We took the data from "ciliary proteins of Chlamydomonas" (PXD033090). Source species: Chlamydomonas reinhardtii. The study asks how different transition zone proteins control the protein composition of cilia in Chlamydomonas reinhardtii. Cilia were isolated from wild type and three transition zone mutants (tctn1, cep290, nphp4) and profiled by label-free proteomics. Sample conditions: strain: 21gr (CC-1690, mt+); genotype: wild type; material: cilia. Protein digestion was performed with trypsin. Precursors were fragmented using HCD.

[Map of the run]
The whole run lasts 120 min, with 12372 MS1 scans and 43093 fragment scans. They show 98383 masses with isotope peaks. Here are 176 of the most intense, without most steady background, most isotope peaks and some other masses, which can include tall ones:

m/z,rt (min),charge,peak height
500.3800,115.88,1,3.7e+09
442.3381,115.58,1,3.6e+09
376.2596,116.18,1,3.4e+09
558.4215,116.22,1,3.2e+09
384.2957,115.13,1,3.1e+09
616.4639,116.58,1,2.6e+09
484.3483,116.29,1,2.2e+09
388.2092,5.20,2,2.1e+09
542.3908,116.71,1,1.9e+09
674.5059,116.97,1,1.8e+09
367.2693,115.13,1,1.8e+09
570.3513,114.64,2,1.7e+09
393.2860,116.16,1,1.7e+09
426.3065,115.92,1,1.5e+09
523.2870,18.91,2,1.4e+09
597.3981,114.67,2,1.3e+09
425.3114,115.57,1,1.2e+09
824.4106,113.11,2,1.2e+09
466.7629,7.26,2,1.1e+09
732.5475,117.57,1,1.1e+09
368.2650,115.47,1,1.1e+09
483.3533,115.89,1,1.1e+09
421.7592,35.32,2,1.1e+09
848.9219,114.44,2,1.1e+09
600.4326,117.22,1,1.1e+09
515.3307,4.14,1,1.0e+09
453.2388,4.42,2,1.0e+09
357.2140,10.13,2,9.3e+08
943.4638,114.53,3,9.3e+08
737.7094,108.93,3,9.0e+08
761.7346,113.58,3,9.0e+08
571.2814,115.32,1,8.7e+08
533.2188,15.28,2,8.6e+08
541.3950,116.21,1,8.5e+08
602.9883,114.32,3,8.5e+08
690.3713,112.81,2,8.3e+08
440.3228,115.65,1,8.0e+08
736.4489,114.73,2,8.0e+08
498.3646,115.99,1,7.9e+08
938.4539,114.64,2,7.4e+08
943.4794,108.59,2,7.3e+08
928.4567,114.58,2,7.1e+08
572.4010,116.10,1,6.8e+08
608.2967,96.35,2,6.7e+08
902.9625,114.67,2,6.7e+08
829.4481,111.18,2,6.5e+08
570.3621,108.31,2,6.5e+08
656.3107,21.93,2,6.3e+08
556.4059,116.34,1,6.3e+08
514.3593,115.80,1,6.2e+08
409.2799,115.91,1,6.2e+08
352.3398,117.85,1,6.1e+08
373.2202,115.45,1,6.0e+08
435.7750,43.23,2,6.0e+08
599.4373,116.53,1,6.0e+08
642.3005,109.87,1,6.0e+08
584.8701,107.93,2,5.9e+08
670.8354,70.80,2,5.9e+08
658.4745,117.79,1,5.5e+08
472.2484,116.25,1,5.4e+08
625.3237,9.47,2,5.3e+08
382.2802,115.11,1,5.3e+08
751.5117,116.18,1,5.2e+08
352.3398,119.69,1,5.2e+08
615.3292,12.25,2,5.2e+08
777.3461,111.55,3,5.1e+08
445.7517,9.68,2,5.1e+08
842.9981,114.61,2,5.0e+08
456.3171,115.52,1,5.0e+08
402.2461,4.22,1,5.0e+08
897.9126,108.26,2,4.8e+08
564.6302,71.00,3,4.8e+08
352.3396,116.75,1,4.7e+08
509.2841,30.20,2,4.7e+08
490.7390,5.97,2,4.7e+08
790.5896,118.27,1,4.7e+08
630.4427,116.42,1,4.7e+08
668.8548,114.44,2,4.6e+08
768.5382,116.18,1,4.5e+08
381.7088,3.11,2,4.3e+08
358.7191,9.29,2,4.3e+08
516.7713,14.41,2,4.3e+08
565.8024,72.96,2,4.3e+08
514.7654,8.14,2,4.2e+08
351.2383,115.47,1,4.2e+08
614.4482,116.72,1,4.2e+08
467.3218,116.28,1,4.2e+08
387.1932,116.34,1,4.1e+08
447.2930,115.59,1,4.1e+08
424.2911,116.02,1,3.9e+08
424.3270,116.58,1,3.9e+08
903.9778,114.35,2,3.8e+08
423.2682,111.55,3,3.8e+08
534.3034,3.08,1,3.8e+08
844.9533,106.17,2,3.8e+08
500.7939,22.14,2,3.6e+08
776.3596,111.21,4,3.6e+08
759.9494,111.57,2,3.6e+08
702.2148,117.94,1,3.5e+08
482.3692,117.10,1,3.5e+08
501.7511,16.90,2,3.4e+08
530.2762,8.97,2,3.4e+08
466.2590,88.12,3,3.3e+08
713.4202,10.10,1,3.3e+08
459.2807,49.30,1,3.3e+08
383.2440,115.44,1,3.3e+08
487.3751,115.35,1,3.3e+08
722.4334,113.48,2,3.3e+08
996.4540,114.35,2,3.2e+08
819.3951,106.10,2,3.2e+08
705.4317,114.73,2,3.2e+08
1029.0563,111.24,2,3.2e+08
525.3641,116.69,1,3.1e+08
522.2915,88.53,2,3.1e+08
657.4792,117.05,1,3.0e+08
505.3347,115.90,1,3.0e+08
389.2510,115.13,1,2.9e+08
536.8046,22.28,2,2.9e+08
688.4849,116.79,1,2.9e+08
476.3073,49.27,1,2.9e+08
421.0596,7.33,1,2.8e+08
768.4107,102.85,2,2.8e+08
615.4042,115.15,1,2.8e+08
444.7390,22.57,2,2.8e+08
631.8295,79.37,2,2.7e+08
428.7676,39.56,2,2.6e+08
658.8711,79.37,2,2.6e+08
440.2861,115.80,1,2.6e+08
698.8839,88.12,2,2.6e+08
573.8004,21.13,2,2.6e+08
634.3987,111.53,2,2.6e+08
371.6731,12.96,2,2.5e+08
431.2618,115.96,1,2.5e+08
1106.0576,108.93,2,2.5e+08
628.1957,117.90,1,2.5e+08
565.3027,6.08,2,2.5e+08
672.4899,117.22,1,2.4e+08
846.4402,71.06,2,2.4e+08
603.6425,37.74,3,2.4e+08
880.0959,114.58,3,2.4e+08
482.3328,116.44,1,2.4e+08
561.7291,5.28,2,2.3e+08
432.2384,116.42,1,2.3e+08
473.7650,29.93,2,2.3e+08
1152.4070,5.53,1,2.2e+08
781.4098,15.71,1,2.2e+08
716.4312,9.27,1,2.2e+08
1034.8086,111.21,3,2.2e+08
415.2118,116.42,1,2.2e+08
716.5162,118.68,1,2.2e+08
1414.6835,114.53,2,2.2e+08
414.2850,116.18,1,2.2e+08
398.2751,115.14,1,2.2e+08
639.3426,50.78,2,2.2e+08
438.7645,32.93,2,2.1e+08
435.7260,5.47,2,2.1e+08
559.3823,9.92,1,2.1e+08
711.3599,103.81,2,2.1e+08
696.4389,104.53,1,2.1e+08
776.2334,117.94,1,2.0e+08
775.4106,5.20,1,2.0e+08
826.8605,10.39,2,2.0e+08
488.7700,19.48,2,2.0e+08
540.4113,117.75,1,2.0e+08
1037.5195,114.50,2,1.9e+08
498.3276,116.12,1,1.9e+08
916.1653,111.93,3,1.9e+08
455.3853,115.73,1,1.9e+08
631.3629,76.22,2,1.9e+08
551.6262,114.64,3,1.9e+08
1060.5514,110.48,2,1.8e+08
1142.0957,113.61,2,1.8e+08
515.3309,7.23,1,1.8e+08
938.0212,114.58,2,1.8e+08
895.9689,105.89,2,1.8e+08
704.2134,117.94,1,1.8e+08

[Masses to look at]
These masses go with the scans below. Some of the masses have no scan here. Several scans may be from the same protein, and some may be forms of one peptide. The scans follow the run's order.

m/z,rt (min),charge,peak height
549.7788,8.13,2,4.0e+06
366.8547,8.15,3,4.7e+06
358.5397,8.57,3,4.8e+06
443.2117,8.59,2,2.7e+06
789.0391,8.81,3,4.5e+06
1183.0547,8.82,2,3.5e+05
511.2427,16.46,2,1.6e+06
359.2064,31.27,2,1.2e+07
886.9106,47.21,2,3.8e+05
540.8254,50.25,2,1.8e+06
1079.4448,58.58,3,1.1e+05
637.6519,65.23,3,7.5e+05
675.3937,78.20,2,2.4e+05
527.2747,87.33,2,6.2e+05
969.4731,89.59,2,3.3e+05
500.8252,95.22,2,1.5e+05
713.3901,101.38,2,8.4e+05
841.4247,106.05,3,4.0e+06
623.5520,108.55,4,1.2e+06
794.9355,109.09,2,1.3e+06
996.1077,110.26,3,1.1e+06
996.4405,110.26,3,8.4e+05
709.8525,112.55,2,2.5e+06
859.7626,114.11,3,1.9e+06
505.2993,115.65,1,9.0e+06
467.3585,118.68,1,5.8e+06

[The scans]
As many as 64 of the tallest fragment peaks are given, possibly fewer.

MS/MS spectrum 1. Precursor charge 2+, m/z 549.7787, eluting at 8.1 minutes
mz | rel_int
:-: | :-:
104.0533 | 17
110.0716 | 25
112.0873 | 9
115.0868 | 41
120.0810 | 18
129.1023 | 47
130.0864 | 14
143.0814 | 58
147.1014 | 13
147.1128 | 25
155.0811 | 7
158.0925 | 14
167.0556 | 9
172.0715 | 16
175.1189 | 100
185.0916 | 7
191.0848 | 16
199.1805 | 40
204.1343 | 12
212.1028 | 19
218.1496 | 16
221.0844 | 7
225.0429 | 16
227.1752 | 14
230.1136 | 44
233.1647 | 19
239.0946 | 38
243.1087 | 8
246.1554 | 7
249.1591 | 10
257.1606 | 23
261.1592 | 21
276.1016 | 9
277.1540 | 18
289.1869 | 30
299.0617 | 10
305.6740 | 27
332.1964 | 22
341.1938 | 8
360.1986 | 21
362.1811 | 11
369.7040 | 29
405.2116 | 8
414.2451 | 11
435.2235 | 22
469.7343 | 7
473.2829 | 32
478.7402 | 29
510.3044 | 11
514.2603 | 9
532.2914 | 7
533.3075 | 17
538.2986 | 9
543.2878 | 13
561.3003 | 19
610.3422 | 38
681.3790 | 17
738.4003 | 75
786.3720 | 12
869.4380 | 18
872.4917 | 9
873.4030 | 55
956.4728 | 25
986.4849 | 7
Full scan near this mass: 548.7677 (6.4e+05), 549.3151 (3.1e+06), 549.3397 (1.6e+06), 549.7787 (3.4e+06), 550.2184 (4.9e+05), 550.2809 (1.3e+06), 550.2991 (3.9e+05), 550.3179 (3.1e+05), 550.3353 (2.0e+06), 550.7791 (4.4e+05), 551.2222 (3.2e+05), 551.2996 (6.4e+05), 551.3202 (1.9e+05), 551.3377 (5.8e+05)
Fragment assignments:
175.1189 y1
738.4003 y7
143.0814 b2
230.1136 b3
115.0868 a2
610.3422 y5
473.2829 y4
478.7402 y9 2+
369.7040 y7 2+
305.6740 y5 2+
110.0716 H immonium
956.4728 y9
435.2235 y8 2+
360.1986 y3
212.1028 b3-H2O
869.4380 y8
681.3790 y6
104.0533 M immonium
158.0925 y1-NH3
514.2603 y10 2+
276.1016 int. SMG
112.0873 R-NH3 immonium
341.1938 y6 2+
469.7343 y9-H2O 2+
246.1554 y2
Plausible peptides:
1. AASMGAHLNAR 0.99
Protein: Uncharacterized protein (CHLRE_11g467950v5, A0A2K3D829)

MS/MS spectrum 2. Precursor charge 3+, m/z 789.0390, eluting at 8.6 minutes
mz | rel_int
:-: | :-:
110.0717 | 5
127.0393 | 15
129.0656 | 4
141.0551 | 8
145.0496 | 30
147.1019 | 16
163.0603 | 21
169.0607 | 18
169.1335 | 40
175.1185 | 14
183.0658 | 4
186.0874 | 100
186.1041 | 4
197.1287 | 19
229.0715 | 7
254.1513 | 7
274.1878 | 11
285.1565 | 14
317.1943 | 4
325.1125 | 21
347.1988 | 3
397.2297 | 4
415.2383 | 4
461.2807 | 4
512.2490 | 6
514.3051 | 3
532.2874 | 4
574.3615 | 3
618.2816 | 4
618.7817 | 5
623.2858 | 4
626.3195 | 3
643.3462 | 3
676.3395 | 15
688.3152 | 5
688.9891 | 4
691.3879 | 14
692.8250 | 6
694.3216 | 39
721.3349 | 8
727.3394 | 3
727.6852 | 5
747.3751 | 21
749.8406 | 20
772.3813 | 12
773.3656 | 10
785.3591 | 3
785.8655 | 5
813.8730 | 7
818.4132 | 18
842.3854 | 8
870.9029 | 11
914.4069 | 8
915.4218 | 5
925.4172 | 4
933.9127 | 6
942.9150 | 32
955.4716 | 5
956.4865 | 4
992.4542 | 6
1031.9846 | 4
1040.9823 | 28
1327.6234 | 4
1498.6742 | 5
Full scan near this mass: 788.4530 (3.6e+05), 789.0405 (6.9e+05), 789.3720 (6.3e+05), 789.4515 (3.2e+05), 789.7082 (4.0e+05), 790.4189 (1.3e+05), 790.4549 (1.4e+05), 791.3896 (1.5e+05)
Fragment assignments:
186.0874 b2
747.3751 y9
749.8406 y20 2+
818.4132 y10
169.0607 b2-NH3
676.3395 y8
175.1185 y1
721.3349 y19 2+
813.8730 y22 2+
692.8250 y18 2+
110.0717 H immonium
955.4716 y11
785.8655 y21 2+ isotope
1498.6742 y20
532.2874 y6
1327.6234 y17
186.1041 y4-NH3 2+
317.1943 y3
785.3591 y21 2+
Plausible peptides:
1. GQLPAGSGAGAGGGGGGGSGHAAGSGSAAAR 0.90
Protein: Uncharacterized protein (CHLRE_11g467950v5, A0A2K3D829)

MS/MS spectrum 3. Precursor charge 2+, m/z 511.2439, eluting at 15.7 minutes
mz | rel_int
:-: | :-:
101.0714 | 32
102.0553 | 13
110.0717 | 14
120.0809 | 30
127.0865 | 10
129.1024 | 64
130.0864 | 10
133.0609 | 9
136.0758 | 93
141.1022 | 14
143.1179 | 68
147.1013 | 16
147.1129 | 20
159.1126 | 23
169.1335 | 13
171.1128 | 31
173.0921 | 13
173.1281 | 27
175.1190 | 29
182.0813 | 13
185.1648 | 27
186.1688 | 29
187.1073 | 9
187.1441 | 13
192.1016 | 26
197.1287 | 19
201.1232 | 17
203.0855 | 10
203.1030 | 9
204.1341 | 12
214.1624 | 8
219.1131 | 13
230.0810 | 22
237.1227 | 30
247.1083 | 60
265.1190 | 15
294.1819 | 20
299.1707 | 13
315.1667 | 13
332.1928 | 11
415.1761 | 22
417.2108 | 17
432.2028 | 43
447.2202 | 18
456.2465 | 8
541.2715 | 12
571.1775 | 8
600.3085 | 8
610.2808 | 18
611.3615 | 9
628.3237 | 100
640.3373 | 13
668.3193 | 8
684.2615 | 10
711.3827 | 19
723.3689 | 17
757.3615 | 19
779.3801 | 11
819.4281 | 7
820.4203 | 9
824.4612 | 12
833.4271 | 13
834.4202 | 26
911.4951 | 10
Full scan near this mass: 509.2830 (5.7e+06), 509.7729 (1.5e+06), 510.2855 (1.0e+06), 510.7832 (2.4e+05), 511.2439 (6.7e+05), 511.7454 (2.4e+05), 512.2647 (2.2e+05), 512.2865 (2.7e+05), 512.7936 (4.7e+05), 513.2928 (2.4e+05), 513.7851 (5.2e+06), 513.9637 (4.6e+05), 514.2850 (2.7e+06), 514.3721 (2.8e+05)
Fragment assignments:
628.3237 y5
136.0758 Y immonium
247.1083 b2-H2O
432.2028 y3
237.1227 a2
175.1190 y1
415.1761 y3-NH3
294.1819 int. PVP
757.3615 y6
265.1190 b2
102.0553 E immonium
Plausible peptides:
1. YTEPVPC(cam)R 0.95
Protein: PAS domain-containing protein (CHLRE_17g708000v5, A0A2K3CPE2)

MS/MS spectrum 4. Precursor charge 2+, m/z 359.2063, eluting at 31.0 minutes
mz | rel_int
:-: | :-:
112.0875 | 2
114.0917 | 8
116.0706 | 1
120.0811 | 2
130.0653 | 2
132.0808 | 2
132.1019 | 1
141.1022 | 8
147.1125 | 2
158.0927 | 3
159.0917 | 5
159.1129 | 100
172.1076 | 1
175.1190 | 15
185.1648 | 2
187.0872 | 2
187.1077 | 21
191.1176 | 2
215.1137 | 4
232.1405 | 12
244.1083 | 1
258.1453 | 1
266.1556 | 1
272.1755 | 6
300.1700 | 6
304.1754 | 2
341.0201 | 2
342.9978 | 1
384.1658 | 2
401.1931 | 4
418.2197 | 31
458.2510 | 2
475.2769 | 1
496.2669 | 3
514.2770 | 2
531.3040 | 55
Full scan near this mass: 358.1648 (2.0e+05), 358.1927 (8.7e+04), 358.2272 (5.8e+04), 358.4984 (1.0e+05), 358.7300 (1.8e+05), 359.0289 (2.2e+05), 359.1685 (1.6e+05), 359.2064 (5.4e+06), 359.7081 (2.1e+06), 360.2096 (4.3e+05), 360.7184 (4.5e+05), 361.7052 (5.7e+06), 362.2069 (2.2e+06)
Fragment assignments: none
Plausible peptides: unidentified

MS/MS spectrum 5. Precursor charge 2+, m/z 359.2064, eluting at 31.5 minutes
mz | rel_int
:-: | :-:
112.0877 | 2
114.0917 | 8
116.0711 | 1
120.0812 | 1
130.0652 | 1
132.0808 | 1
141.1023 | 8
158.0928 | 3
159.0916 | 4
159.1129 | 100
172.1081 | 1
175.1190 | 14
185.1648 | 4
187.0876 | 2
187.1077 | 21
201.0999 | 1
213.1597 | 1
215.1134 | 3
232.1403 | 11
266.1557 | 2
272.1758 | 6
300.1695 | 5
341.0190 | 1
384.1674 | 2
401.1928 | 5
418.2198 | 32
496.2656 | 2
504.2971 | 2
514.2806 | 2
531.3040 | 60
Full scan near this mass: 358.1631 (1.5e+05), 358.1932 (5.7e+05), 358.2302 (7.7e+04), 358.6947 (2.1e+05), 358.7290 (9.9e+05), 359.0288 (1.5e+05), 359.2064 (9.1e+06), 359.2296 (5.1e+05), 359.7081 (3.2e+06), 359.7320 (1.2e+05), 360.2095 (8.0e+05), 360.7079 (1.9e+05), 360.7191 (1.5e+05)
Fragment assignments: none
Plausible peptides: unidentified

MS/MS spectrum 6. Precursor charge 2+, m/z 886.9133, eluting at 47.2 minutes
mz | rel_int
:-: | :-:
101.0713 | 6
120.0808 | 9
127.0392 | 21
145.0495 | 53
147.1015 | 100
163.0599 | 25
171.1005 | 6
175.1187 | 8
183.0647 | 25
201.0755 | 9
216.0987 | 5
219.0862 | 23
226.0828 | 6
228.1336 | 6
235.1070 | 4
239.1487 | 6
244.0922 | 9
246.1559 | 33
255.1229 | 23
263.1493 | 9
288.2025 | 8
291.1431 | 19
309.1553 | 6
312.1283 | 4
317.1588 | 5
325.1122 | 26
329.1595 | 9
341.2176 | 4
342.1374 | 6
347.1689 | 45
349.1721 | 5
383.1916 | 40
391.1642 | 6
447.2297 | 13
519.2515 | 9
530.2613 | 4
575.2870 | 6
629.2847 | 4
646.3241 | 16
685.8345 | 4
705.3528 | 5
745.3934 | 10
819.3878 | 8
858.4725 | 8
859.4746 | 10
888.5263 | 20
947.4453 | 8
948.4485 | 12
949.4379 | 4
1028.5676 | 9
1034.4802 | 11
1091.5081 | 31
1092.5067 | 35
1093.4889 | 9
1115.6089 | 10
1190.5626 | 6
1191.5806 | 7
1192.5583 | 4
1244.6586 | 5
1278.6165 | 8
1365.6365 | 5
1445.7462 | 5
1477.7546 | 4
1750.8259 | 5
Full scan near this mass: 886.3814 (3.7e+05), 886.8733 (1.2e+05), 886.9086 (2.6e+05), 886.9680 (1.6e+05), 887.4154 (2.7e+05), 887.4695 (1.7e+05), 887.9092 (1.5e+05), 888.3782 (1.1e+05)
Fragment assignments:
1092.5067 y12 isotope
246.1559 y2
1091.5081 y12
1034.4802 y11
519.2515 y5
120.0808 F immonium
244.0922 b3-H2O
947.4453 y10
819.3878 y8
175.1187 y1
1190.5626 y13
391.1642 b4-H2O
705.3528 y7
Plausible peptides:
1. SSSFSSVGSGANSVASDAR 0.90
Protein: PAS domain-containing protein (CHLRE_17g708000v5, A0A2K3CPE2)

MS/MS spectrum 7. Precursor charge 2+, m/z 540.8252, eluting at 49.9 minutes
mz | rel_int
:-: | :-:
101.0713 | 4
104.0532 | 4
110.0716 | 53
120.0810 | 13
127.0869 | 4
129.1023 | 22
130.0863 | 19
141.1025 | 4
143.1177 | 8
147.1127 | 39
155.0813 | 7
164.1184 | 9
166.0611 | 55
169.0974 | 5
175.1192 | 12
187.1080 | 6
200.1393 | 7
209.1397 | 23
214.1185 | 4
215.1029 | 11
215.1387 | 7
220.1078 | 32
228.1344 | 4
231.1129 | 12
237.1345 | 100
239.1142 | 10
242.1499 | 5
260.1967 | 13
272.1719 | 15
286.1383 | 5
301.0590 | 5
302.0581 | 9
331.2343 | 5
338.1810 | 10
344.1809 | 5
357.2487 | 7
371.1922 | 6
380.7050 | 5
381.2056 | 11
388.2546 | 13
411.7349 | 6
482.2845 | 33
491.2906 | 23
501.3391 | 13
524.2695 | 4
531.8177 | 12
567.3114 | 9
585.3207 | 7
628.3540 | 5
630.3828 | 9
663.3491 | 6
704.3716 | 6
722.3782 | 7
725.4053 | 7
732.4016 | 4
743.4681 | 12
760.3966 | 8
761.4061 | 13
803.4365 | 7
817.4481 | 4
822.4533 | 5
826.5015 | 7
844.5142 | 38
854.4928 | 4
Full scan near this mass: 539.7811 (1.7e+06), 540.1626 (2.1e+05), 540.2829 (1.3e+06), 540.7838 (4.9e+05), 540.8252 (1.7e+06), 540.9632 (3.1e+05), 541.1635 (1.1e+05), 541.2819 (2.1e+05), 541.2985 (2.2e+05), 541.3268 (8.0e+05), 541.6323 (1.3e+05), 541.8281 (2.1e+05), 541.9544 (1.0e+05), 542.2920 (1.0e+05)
Fragment assignments:
237.1345 b2
110.0716 H immonium
147.1127 y1
844.5142 y8
482.2845 y9-H2O 2+
209.1397 a2
491.2906 y9 2+
129.1023 y1-H2O
130.0863 y1-NH3
260.1967 y2
501.3391 y5
388.2546 y4
531.8177 precursor-H2O 2+
743.4681 y7
239.1142 int. HT
338.1810 b3
630.3828 y6
826.5015 y8-H2O
215.1387 int. TL
803.4365 b8-H2O
371.1922 int. ELGA
344.1809 int. TLE
242.1499 int. LGA
331.2343 y3
732.4016 b7-H2O
Plausible peptides:
1. VHTLELGAIK 0.99
Protein: Uncharacterized protein (CHLRE_11g467950v5, A0A2K3D829)

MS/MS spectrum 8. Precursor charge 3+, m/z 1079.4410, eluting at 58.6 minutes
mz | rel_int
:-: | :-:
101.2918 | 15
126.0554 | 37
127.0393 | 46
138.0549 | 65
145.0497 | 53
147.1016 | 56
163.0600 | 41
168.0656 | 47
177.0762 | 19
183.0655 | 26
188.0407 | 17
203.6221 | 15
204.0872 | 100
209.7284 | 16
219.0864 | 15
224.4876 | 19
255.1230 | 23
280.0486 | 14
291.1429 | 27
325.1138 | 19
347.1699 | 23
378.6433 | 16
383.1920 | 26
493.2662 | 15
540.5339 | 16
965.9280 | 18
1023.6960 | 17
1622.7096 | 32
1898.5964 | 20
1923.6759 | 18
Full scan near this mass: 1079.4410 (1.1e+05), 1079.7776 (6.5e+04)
Fragment assignments: none
Plausible peptides: no peptide assigned

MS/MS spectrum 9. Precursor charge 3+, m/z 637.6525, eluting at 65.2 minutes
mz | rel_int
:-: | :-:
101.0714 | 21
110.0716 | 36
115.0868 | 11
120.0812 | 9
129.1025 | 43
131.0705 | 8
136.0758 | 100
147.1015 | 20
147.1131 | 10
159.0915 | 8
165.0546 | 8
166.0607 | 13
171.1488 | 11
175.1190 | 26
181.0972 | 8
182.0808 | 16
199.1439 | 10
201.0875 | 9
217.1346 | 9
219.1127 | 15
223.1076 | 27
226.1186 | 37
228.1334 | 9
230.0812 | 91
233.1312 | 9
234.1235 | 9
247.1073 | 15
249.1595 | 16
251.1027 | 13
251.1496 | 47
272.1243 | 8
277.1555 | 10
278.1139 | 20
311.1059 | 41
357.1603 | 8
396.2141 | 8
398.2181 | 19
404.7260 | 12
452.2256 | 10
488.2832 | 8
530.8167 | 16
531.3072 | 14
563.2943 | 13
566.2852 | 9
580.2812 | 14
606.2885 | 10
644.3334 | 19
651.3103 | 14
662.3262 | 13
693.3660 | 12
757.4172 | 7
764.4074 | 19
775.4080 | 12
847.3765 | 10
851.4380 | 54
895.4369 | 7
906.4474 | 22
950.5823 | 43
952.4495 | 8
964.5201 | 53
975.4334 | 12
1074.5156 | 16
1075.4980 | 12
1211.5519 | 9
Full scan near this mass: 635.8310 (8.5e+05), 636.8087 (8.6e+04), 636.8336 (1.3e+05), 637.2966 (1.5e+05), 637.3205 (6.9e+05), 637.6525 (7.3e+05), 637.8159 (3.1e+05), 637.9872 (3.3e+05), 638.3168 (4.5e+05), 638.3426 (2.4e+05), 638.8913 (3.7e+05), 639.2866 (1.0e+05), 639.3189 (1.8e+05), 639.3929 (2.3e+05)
Fragment assignments:
110.0716 H immonium
175.1190 y1
101.0714 Q immonium
1074.5156 y9
975.4334 y8
847.3765 y7
606.2885 y10 2+
1211.5519 y10
159.0915 W immonium
488.2832 y4
Plausible peptides:
1. KAEALWHVQEDDEALR picked at isotope +1 0.70
2. anything else 0.30
Protein: Uncharacterized protein (CHLRE_11g467950v5, A0A2K3D829), if the peptide is right

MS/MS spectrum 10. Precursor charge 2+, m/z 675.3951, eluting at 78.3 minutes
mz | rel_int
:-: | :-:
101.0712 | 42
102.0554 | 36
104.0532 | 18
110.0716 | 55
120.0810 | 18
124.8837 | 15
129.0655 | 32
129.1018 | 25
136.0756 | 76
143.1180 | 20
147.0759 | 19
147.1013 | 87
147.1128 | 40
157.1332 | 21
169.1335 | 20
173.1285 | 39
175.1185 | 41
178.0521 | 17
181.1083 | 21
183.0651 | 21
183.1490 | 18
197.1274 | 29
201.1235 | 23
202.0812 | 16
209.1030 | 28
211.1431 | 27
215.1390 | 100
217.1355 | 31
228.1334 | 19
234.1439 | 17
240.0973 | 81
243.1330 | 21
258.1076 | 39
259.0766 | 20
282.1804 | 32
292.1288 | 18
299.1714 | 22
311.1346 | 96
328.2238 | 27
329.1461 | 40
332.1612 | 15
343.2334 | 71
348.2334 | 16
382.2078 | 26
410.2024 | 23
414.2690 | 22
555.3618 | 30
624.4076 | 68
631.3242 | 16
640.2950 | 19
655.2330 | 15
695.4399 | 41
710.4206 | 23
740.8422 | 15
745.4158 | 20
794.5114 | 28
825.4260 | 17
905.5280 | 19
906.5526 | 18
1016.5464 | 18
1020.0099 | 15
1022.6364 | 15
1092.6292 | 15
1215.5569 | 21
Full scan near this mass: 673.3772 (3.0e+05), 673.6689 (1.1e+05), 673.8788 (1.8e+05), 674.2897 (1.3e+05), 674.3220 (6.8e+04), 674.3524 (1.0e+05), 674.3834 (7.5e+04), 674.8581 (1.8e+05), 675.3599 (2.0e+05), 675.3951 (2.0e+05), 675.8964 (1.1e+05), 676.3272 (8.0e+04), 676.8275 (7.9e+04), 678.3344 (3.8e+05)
Fragment assignments:
311.1346 b3-H2O
240.0973 b2-H2O
343.2334 y3
624.4076 y6
101.0712 Q immonium
695.4399 y7
147.1128 y1
329.1461 b3
258.1076 b2
102.0554 a1
282.1804 int. APL
794.5114 y8
129.1018 y1-H2O
410.2024 b4-H2O
299.1714 int. QAV
414.2690 y4
Plausible peptides:
1. EQAVQVAPLAPVK 0.99
Protein: Bardet-Biedl syndrome 9 (CHLRE_04g219700v5, A0A2K3DU50)

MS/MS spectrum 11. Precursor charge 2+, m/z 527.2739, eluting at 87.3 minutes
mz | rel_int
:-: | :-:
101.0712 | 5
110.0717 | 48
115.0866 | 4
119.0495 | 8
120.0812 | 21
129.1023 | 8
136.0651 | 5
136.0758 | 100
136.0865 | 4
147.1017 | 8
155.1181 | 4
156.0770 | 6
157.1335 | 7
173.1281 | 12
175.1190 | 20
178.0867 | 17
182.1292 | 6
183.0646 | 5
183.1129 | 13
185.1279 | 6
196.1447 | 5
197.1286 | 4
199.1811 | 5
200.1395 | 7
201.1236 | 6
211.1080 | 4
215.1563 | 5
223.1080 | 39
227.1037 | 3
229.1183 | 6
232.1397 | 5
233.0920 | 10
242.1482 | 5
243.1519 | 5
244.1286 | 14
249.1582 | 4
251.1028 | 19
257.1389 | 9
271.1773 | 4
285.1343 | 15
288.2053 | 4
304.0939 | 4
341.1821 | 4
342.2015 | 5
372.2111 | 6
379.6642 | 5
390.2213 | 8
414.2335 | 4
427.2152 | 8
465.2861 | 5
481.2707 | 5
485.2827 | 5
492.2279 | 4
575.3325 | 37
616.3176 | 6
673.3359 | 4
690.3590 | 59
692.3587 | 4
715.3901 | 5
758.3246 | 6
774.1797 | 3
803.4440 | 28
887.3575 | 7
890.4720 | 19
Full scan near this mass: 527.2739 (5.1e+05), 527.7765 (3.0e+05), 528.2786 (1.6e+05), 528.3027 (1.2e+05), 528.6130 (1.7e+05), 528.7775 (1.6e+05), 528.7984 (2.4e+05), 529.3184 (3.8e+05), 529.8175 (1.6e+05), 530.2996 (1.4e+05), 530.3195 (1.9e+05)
Fragment assignments:
136.0758 Y immonium
690.3590 y6
223.1080 a2
575.3325 y5
803.4440 y7
175.1190 y1
890.4720 y8
251.1028 b2
183.1129 int. SL-H2O
173.1281 int. SL-CO
233.0920 b2-H2O
229.1183 int. LN(deam)
201.1236 int. SL
288.2053 y2
271.1773 y2-NH3
673.3359 y6-NH3
304.0939 int. N(deam)GM
Plausible peptides:
1. YSLN(deam)GMVLR 0.99
Protein: PAS domain-containing protein (CHLRE_17g708000v5, A0A2K3CPE2)

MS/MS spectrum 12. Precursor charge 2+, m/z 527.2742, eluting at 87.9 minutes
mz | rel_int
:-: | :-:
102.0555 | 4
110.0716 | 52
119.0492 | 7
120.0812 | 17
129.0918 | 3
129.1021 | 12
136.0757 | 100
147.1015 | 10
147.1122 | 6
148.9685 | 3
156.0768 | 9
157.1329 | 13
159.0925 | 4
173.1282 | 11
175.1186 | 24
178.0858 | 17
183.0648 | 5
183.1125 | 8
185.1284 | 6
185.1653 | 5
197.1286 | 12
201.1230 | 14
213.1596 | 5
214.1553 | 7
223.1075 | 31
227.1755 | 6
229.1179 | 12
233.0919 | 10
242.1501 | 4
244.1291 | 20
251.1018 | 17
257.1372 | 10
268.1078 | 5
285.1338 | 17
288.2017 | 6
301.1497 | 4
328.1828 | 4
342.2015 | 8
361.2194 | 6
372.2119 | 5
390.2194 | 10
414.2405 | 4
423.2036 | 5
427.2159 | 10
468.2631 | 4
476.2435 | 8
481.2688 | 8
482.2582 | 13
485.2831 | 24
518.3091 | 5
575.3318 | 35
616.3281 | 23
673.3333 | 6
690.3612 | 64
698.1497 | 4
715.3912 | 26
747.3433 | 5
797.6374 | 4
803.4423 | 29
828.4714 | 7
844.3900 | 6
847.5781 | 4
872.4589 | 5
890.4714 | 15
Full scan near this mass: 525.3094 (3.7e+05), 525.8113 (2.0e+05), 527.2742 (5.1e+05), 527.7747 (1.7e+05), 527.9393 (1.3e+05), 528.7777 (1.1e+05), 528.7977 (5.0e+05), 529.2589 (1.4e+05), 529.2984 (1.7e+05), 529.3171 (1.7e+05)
Same precursor as scan 11. The peaks in common include scan 11's b2, y1, y2, y5, y6, y7 and y8.
Fragment assignments:
136.0757 Y immonium
690.3612 y6
575.3318 y5
223.1075 a2
803.4423 y7
175.1186 y1
251.1018 b2
890.4714 y8
201.1230 int. SL
229.1179 int. LN(deam)
173.1282 int. SL-CO
233.0919 b2-H2O
183.1125 int. SL-H2O
673.3333 y6-NH3
288.2017 y2
872.4589 y8-H2O
185.1653 int. VL-CO
213.1596 int. VL
518.3091 y4
Plausible peptides:
1. YSLN(deam)GMVLR 0.99
Protein: PAS domain-containing protein (CHLRE_17g708000v5, A0A2K3CPE2)

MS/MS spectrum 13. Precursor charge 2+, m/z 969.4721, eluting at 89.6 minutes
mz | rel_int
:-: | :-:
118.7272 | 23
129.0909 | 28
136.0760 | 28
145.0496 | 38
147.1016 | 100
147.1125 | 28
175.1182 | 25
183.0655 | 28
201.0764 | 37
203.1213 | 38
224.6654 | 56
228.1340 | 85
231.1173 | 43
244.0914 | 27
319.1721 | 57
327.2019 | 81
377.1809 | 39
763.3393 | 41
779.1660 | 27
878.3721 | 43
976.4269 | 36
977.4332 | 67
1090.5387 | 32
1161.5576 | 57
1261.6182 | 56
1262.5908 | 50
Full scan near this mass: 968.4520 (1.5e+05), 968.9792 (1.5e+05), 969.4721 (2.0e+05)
Fragment assignments: none
Plausible peptides: unidentified

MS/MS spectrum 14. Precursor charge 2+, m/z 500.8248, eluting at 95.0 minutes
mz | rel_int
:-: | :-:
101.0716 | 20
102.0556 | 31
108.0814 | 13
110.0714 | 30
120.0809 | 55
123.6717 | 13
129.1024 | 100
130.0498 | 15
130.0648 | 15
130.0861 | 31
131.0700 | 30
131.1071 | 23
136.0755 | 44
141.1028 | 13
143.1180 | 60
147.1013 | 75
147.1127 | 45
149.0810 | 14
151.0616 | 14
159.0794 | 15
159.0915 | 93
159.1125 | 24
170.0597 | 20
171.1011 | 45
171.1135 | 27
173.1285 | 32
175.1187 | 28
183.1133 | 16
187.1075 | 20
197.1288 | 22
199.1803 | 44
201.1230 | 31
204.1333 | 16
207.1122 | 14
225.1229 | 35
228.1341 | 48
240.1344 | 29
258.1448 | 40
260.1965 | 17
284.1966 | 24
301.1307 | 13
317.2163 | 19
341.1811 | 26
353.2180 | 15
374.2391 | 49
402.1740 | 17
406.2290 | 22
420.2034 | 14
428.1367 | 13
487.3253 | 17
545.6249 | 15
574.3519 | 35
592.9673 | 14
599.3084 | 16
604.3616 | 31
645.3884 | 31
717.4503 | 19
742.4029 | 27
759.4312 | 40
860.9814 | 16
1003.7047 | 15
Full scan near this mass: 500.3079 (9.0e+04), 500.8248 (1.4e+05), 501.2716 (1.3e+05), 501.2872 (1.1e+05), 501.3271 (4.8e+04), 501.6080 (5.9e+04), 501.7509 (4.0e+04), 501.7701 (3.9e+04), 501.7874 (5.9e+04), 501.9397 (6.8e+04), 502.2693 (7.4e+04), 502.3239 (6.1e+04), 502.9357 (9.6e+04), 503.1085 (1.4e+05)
Fragment assignments:
129.1024 y1-H2O
143.1180 a2
147.1127 y1
130.0861 y1-NH3
604.3616 y6
171.1135 b2
284.1966 b3
406.2290 y4
717.4503 y7
Plausible peptides:
1. GLLLVVTASK 0.75
2. anything else 0.25
Protein: TPM domain-containing protein (CHLRE_03g182150v5, A8JH60), if the peptide is right

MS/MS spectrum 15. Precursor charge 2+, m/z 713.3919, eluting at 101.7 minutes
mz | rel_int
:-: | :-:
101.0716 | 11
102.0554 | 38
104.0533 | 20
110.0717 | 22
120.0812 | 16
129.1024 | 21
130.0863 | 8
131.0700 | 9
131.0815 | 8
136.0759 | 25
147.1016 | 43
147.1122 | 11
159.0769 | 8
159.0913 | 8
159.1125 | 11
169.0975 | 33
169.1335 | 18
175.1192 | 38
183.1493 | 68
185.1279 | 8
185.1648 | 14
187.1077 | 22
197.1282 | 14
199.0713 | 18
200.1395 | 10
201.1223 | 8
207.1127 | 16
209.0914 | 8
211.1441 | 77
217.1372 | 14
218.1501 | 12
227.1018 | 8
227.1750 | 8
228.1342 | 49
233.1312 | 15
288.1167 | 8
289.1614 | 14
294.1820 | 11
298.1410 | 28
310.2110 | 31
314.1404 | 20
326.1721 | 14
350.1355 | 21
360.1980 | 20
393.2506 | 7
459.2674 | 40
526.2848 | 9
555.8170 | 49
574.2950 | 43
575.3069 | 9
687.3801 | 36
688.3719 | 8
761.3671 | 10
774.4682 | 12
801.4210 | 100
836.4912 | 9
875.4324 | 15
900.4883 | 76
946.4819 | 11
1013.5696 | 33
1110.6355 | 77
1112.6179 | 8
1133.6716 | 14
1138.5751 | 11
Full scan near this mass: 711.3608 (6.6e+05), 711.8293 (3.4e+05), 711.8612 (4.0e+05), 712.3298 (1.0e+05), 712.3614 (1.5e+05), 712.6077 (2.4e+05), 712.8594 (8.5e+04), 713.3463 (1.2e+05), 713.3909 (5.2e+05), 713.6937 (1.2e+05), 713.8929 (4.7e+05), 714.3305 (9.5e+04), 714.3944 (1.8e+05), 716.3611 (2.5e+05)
Fragment assignments:
801.4210 y7
211.1441 int. PL
1110.6355 y10
900.4883 y8
183.1493 int. PL-CO
555.8170 y10 2+
228.1342 int. NL
574.2950 y5
459.2674 y4
102.0554 E immonium
175.1192 y1
687.3801 y6
1013.5696 y9
169.0975 b2-H2O
310.2110 int. PLV
298.1410 b3-H2O
187.1077 b2
360.1980 y3
289.1614 y2
159.1125 a2
200.1395 int. NL-CO
526.2848 b5
209.0914 int. EP-H2O
227.1018 int. EP
Plausible peptides:
1. VSEPLVNLDVANR 0.99
Protein: PAS domain-containing protein (CHLRE_17g708000v5, A0A2K3CPE2)

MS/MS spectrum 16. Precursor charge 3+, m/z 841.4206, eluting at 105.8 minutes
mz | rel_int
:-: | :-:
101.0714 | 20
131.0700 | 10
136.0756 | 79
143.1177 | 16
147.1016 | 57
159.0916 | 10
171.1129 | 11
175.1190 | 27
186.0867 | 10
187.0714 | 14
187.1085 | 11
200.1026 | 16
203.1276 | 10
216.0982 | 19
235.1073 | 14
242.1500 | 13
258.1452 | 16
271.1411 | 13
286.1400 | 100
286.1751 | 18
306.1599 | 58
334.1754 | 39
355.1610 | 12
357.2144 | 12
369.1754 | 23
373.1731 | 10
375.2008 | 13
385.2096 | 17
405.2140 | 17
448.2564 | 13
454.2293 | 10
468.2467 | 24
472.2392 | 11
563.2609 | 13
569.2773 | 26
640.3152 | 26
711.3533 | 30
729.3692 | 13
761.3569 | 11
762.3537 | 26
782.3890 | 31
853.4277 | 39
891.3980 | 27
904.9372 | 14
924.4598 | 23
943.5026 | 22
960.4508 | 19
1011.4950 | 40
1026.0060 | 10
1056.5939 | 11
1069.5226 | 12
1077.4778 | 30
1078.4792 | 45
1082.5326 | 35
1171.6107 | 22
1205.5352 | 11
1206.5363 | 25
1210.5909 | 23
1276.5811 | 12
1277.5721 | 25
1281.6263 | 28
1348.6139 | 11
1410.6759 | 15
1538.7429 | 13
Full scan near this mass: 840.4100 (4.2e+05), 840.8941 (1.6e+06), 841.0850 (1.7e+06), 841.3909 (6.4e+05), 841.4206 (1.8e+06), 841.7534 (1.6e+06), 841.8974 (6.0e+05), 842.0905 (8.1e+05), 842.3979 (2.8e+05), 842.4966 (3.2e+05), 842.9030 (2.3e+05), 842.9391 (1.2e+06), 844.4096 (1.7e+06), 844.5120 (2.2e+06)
Fragment assignments:
286.1400 b3
1011.4950 y11
853.4277 y9
1082.5326 y12
782.3890 y8
711.3533 y7
1281.6263 y14
175.1190 y1
640.3152 y6
569.2773 y5
1210.5909 y13
924.4598 y10
101.0714 Q immonium
960.4508 y20-NH3 2+
286.1751 int. VVS
385.2096 b4
258.1452 a3
200.1026 int. AQ
1410.6759 y15
904.9372 y19 2+
187.0714 b2
271.1411 int. GNV
1538.7429 y16
375.2008 y3
242.1500 int. LQ
357.2144 a4
472.2392 b5
761.3569 y16-NH3 2+
187.1085 int. VS
186.0867 int. QG
454.2293 b5-H2O
Plausible peptides:
1. ADVVSLQGNVQEAQASAAAAAGHAER picked at isotope +1 0.95
Protein: Uncharacterized protein (CHLRE_11g467950v5, A0A2K3D829)

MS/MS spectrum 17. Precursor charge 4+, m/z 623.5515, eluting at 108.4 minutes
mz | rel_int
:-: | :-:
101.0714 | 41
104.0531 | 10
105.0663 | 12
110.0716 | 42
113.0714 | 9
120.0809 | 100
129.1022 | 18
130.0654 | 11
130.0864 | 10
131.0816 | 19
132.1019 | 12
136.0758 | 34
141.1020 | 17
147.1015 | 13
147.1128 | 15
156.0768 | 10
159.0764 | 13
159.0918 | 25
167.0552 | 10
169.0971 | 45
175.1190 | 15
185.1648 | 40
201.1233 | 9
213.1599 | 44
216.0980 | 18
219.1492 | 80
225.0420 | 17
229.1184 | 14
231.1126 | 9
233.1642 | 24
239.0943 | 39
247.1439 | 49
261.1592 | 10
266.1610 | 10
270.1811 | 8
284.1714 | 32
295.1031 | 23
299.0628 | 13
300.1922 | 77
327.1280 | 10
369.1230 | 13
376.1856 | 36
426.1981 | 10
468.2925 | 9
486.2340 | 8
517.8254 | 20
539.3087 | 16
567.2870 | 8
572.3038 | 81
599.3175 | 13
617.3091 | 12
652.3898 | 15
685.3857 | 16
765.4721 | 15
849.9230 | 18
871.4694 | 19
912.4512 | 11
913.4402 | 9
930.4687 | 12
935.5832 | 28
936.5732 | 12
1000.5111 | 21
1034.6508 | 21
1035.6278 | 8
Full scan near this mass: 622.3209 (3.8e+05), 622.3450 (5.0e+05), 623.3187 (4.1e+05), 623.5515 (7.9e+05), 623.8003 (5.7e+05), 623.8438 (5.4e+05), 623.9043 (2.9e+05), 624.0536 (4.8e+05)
Fragment assignments:
120.0809 F immonium
110.0716 H immonium
101.0714 Q immonium
376.1856 int. FLD
284.1714 y2
159.0918 W immonium
131.0816 a2
849.9230 y14 2+
129.1022 y1-H2O
147.1128 y1
599.3175 y5
159.0764 b2
617.3091 y10-H2O 2+
104.0531 M immonium
130.0864 y1-NH3
266.1610 y2-H2O
486.2340 y4
Plausible peptides:
1. ASQFLDMPHNVHSEWLLSDHK 0.90
Protein: PAS domain-containing protein (CHLRE_17g708000v5, A0A2K3CPE2)

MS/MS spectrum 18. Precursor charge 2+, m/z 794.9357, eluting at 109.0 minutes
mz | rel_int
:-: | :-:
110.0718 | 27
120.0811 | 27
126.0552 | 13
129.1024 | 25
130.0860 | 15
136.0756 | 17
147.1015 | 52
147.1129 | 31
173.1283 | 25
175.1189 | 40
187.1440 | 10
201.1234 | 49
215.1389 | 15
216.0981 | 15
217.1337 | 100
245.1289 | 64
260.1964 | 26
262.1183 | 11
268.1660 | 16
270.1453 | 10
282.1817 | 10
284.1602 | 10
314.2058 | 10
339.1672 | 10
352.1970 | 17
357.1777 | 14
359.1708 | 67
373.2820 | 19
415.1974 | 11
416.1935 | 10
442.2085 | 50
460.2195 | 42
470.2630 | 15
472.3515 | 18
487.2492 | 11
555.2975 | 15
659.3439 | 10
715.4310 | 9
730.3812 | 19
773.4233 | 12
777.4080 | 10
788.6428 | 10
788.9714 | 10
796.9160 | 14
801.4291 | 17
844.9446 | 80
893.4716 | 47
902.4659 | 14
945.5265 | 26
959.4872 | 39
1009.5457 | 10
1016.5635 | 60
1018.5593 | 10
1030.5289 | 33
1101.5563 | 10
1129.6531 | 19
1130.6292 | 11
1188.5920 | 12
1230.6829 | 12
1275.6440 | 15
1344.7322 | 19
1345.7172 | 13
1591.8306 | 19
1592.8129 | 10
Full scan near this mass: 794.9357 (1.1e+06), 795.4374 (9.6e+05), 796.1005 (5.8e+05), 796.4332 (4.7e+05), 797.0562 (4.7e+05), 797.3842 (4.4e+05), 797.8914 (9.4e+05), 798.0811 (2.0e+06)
Fragment assignments:
217.1337 a2
359.1708 b3
245.1289 b2
1016.5635 y9
442.2085 b4-H2O
460.2195 b4
147.1129 y1
120.0811 F immonium
260.1964 y2
945.5265 y8
129.1024 y1-H2O
1129.6531 y10
1344.7322 y12
373.2820 y3
472.3515 y4
130.0860 y1-NH3
216.0981 int. NT
215.1389 int. TI
555.2975 b5-H2O
1230.6829 y11
262.1183 int. FN
187.1440 int. TI-CO
715.4310 y6
Plausible peptides:
1. PFNTIATEQDVLIK 0.99
Protein: PAS domain-containing protein (CHLRE_17g708000v5, A0A2K3CPE2)

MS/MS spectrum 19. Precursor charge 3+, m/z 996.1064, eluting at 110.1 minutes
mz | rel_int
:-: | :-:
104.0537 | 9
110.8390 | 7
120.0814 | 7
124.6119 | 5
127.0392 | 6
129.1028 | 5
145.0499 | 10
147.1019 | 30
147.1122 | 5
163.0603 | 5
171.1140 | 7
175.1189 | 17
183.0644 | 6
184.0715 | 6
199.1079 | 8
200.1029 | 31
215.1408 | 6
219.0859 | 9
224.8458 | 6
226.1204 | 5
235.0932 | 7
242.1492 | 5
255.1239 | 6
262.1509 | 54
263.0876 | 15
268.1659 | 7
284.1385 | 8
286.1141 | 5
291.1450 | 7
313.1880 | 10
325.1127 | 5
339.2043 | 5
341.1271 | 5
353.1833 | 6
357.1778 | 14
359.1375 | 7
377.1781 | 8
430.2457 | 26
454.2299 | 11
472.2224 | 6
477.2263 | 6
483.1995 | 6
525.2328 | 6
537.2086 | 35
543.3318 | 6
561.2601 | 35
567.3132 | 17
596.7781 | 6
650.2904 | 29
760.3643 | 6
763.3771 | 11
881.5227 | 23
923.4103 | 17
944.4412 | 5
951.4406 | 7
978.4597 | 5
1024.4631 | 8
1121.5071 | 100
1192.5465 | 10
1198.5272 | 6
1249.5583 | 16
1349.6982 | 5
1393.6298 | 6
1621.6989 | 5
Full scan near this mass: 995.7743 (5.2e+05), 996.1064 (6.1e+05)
Fragment assignments:
1121.5071 y9
262.1509 y2
537.2086 y4
561.2601 y9 2+
200.1029 b2
650.2904 y5
923.4103 y7
175.1189 y1
1249.5583 y11
357.1778 int. LGAD
763.3771 y6
313.1880 b3
1192.5465 y10
104.0537 M immonium
199.1079 int. PT
377.1781 y3
1024.4631 y8
171.1140 int. LG
120.0814 F immonium
359.1375 int. PTC(cam)
353.1833 b4-NH3
472.2224 int. PTC(cam)L
596.7781 y10 2+
1198.5272 b16-H2O
1393.6298 y13
760.3643 b8
242.1492 int. QL
341.1271 int. PTC(cam)-H2O
1621.6989 y17
226.1204 int. GAP
Plausible peptides:
1. AQLGADGFGGGGGGGGM(ox)GGGGGSGAPTC(cam)LLC(cam)DSR picked at isotope +2 0.90
Protein: Uncharacterized protein (CHLRE_11g467950v5, A0A2K3D829)

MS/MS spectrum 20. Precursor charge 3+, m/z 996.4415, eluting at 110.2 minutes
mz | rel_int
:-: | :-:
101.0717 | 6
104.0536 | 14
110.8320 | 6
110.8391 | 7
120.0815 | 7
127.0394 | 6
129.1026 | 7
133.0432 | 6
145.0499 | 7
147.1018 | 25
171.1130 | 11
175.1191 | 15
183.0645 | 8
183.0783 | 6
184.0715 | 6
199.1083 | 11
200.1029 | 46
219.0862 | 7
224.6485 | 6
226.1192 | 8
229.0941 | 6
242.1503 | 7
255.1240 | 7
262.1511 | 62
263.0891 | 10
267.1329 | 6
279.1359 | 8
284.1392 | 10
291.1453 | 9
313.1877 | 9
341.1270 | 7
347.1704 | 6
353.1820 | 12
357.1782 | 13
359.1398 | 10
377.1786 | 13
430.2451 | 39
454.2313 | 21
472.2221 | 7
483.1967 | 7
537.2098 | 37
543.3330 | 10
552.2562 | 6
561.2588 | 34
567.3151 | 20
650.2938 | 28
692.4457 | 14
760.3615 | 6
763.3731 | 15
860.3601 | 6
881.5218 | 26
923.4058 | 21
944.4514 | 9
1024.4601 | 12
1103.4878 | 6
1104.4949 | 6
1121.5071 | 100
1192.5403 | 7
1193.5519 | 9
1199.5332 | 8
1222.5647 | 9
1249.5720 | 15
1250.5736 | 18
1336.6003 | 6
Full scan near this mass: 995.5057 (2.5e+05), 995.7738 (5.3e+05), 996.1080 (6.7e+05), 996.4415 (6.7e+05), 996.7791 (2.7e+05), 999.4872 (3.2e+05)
Fragment assignments:
1121.5071 y9
262.1511 y2
200.1029 b2
537.2098 y4
561.2588 y9 2+
650.2938 y5
923.4058 y7
1250.5736 y11 isotope
175.1191 y1
763.3731 y6
1249.5720 y11
104.0536 M immonium
377.1786 y3
357.1782 int. LGAD
1024.4601 y8
353.1820 b4-NH3
171.1130 int. LG
199.1083 int. PT
359.1398 int. PTC(cam)
1193.5519 y10 isotope
313.1877 b3
226.1192 int. GAP
242.1503 int. QL
341.1270 int. PTC(cam)-H2O
1192.5403 y10
120.0815 F immonium
472.2221 int. PTC(cam)L
101.0717 Q immonium
760.3615 b8
133.0432 C(cam) immonium
1336.6003 y12
552.2562 y9-H2O 2+
229.0941 int. GGGG
183.0783 b2-NH3
Plausible peptides:
1. AQLGADGFGGGGGGGGM(ox)GGGGGSGAPTC(cam)LLC(cam)DSR picked at isotope +3 0.90
Protein: Uncharacterized protein (CHLRE_11g467950v5, A0A2K3D829)

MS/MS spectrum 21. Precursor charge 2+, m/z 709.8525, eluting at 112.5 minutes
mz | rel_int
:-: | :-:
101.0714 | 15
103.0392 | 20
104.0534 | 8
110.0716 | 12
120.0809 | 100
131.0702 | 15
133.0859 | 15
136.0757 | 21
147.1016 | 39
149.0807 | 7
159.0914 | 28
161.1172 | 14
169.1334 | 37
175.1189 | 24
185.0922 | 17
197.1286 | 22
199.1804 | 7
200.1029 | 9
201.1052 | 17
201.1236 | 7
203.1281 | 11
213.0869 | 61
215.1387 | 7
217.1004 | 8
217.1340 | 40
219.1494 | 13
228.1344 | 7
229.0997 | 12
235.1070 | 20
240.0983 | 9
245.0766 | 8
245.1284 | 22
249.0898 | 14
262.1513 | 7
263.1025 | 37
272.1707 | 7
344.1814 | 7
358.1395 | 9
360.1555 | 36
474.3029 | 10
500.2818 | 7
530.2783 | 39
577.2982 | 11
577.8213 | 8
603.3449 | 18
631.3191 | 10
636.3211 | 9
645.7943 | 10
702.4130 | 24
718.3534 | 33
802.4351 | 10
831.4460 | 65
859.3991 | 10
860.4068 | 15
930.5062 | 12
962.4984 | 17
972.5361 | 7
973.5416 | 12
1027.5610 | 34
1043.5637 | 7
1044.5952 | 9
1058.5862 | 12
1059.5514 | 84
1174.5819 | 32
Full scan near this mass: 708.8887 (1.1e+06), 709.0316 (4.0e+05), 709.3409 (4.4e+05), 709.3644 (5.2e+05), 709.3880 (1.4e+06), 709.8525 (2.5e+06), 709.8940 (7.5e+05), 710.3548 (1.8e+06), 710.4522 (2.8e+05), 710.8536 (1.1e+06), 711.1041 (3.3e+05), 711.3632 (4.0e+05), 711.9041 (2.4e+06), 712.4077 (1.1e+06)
Fragment assignments:
120.0809 F immonium
1059.5514 y9
213.0869 int. PD
217.1340 a2
530.2783 y9 2+
360.1555 b3
1174.5819 y10
175.1189 y1
702.4130 y6
245.1284 b2
603.3449 y5
962.4984 y8
185.0922 int. PD-CO
201.1052 int. PM-CO
229.0997 int. PM
474.3029 y4
636.3211 y11 2+
104.0534 M immonium
262.1513 y2
Plausible peptides:
1. FPDPMEVEIVSR 0.99
Protein: PAS domain-containing protein (CHLRE_17g708000v5, A0A2K3CPE2)

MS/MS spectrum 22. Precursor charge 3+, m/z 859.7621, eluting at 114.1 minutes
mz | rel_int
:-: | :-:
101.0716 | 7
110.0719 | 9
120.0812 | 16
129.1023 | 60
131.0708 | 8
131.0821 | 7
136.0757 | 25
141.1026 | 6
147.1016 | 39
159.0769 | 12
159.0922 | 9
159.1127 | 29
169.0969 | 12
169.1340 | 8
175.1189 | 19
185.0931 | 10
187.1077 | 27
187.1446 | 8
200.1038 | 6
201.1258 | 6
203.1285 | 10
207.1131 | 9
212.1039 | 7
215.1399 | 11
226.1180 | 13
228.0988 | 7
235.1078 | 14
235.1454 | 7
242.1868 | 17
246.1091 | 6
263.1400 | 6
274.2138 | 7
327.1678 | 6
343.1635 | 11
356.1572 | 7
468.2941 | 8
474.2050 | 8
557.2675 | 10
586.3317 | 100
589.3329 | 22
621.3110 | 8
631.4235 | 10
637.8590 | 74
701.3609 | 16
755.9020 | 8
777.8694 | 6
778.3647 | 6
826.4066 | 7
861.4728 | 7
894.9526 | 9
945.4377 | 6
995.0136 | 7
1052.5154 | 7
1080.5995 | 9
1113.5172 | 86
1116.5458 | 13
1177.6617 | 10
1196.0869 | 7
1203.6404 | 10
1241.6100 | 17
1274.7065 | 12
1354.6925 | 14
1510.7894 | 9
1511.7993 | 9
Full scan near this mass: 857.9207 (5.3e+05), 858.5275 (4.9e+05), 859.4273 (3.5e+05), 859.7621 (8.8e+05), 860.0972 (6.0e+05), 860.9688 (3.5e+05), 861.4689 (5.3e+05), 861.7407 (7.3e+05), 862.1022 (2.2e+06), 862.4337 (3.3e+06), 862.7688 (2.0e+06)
Fragment assignments:
586.3317 y5
1113.5172 y10
159.1127 a2
187.1077 b2
175.1189 y1
242.1868 int. LK
1241.6100 y11
120.0812 F immonium
701.3609 y6
1354.6925 y12
226.1180 b3-H2O
1116.5458 y21 2+
169.0969 b2-H2O
159.0769 int. GT
557.2675 y10 2+
1511.7993 y14 isotope
894.9526 y16 2+
1510.7894 y14
621.3110 y11 2+
755.9020 y14 2+
1052.5154 y19 2+
131.0821 int. GT-CO
826.4066 y24 3+
212.1039 int. PN
228.0988 int. SGT-H2O
995.0136 y18 2+
327.1678 b4-H2O
246.1091 int. SGT
201.1258 int. SL
945.4377 y8
Plausible peptides:
1. VSGTGADSLFMGVLKPAEDDPNTVR picked at isotope +1 0.99
Protein: PAS domain-containing protein (CHLRE_17g708000v5, A0A2K3CPE2)

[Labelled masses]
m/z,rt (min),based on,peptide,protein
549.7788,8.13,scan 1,AASMGAHLNAR,Uncharacterized protein (A0A2K3D829)
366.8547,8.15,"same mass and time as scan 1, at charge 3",AASMGAHLNAR,Uncharacterized protein (A0A2K3D829)
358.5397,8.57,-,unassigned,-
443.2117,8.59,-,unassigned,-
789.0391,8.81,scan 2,GQLPAGSGAGAGGGGGGGSGHAAGSGSAAAR,Uncharacterized protein (A0A2K3D829)
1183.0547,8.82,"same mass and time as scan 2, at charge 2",GQLPAGSGAGAGGGGGGGSGHAAGSGSAAAR,Uncharacterized protein (A0A2K3D829)
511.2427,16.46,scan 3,YTEPVPC(cam)R,PAS domain-containing protein (A0A2K3CPE2)
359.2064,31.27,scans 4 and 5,unassigned,-
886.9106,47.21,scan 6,SSSFSSVGSGANSVASDAR,PAS domain-containing protein (A0A2K3CPE2)
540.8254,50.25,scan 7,VHTLELGAIK,Uncharacterized protein (A0A2K3D829)
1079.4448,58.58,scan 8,unassigned,-
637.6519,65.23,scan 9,KAEALWHVQEDDEALR picked at isotope +1 (uncertain),"Uncharacterized protein (A0A2K3D829), if the peptide is right"
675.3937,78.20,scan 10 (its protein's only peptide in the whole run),EQAVQVAPLAPVK,Bardet-Biedl syndrome 9 (A0A2K3DU50) (rests on one peptide)
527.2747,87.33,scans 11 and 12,YSLN(deam)GMVLR,PAS domain-containing protein (A0A2K3CPE2)
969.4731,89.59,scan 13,unassigned,-
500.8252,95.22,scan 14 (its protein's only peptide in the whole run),GLLLVVTASK (uncertain),"TPM domain-containing protein (A8JH60), if the peptide is right (rests on one peptide)"
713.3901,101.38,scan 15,VSEPLVNLDVANR,PAS domain-containing protein (A0A2K3CPE2)
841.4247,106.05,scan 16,ADVVSLQGNVQEAQASAAAAAGHAER picked at isotope +1,Uncharacterized protein (A0A2K3D829)
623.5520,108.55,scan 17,ASQFLDMPHNVHSEWLLSDHK,PAS domain-containing protein (A0A2K3CPE2)
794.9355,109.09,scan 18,PFNTIATEQDVLIK,PAS domain-containing protein (A0A2K3CPE2)
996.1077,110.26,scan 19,AQLGADGFGGGGGGGGM(ox)GGGGGSGAPTC(cam)LLC(cam)DSR picked at isotope +2,Uncharacterized protein (A0A2K3D829)
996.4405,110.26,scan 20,AQLGADGFGGGGGGGGM(ox)GGGGGSGAPTC(cam)LLC(cam)DSR picked at isotope +3,Uncharacterized protein (A0A2K3D829)
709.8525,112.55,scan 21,FPDPMEVEIVSR,PAS domain-containing protein (A0A2K3CPE2)
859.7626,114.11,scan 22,VSGTGADSLFMGVLKPAEDDPNTVR picked at isotope +1,PAS domain-containing protein (A0A2K3CPE2)
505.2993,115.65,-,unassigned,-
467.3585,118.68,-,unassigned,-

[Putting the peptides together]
- Scans 1, 2, 7, 16, 19 and 20: 5 peptides of Uncharacterized protein (CHLRE_11g467950v5, A0A2K3D829). These scans cover residues 306-331, 350-359, 401-434, 473-483 and 610-640 of its 737 residues. Scan 9 may belong here too.
- Scans 3, 6, 11, 12, 15, 17, 18, 21 and 22: 8 peptides of PAS domain-containing protein (CHLRE_17g708000v5, A0A2K3CPE2). These scans cover residues 8-26, 393-404, 722-746, 777-790, 819-826, 1129-1149, 1606-1614 and 1819-1831 of its 2126 residues.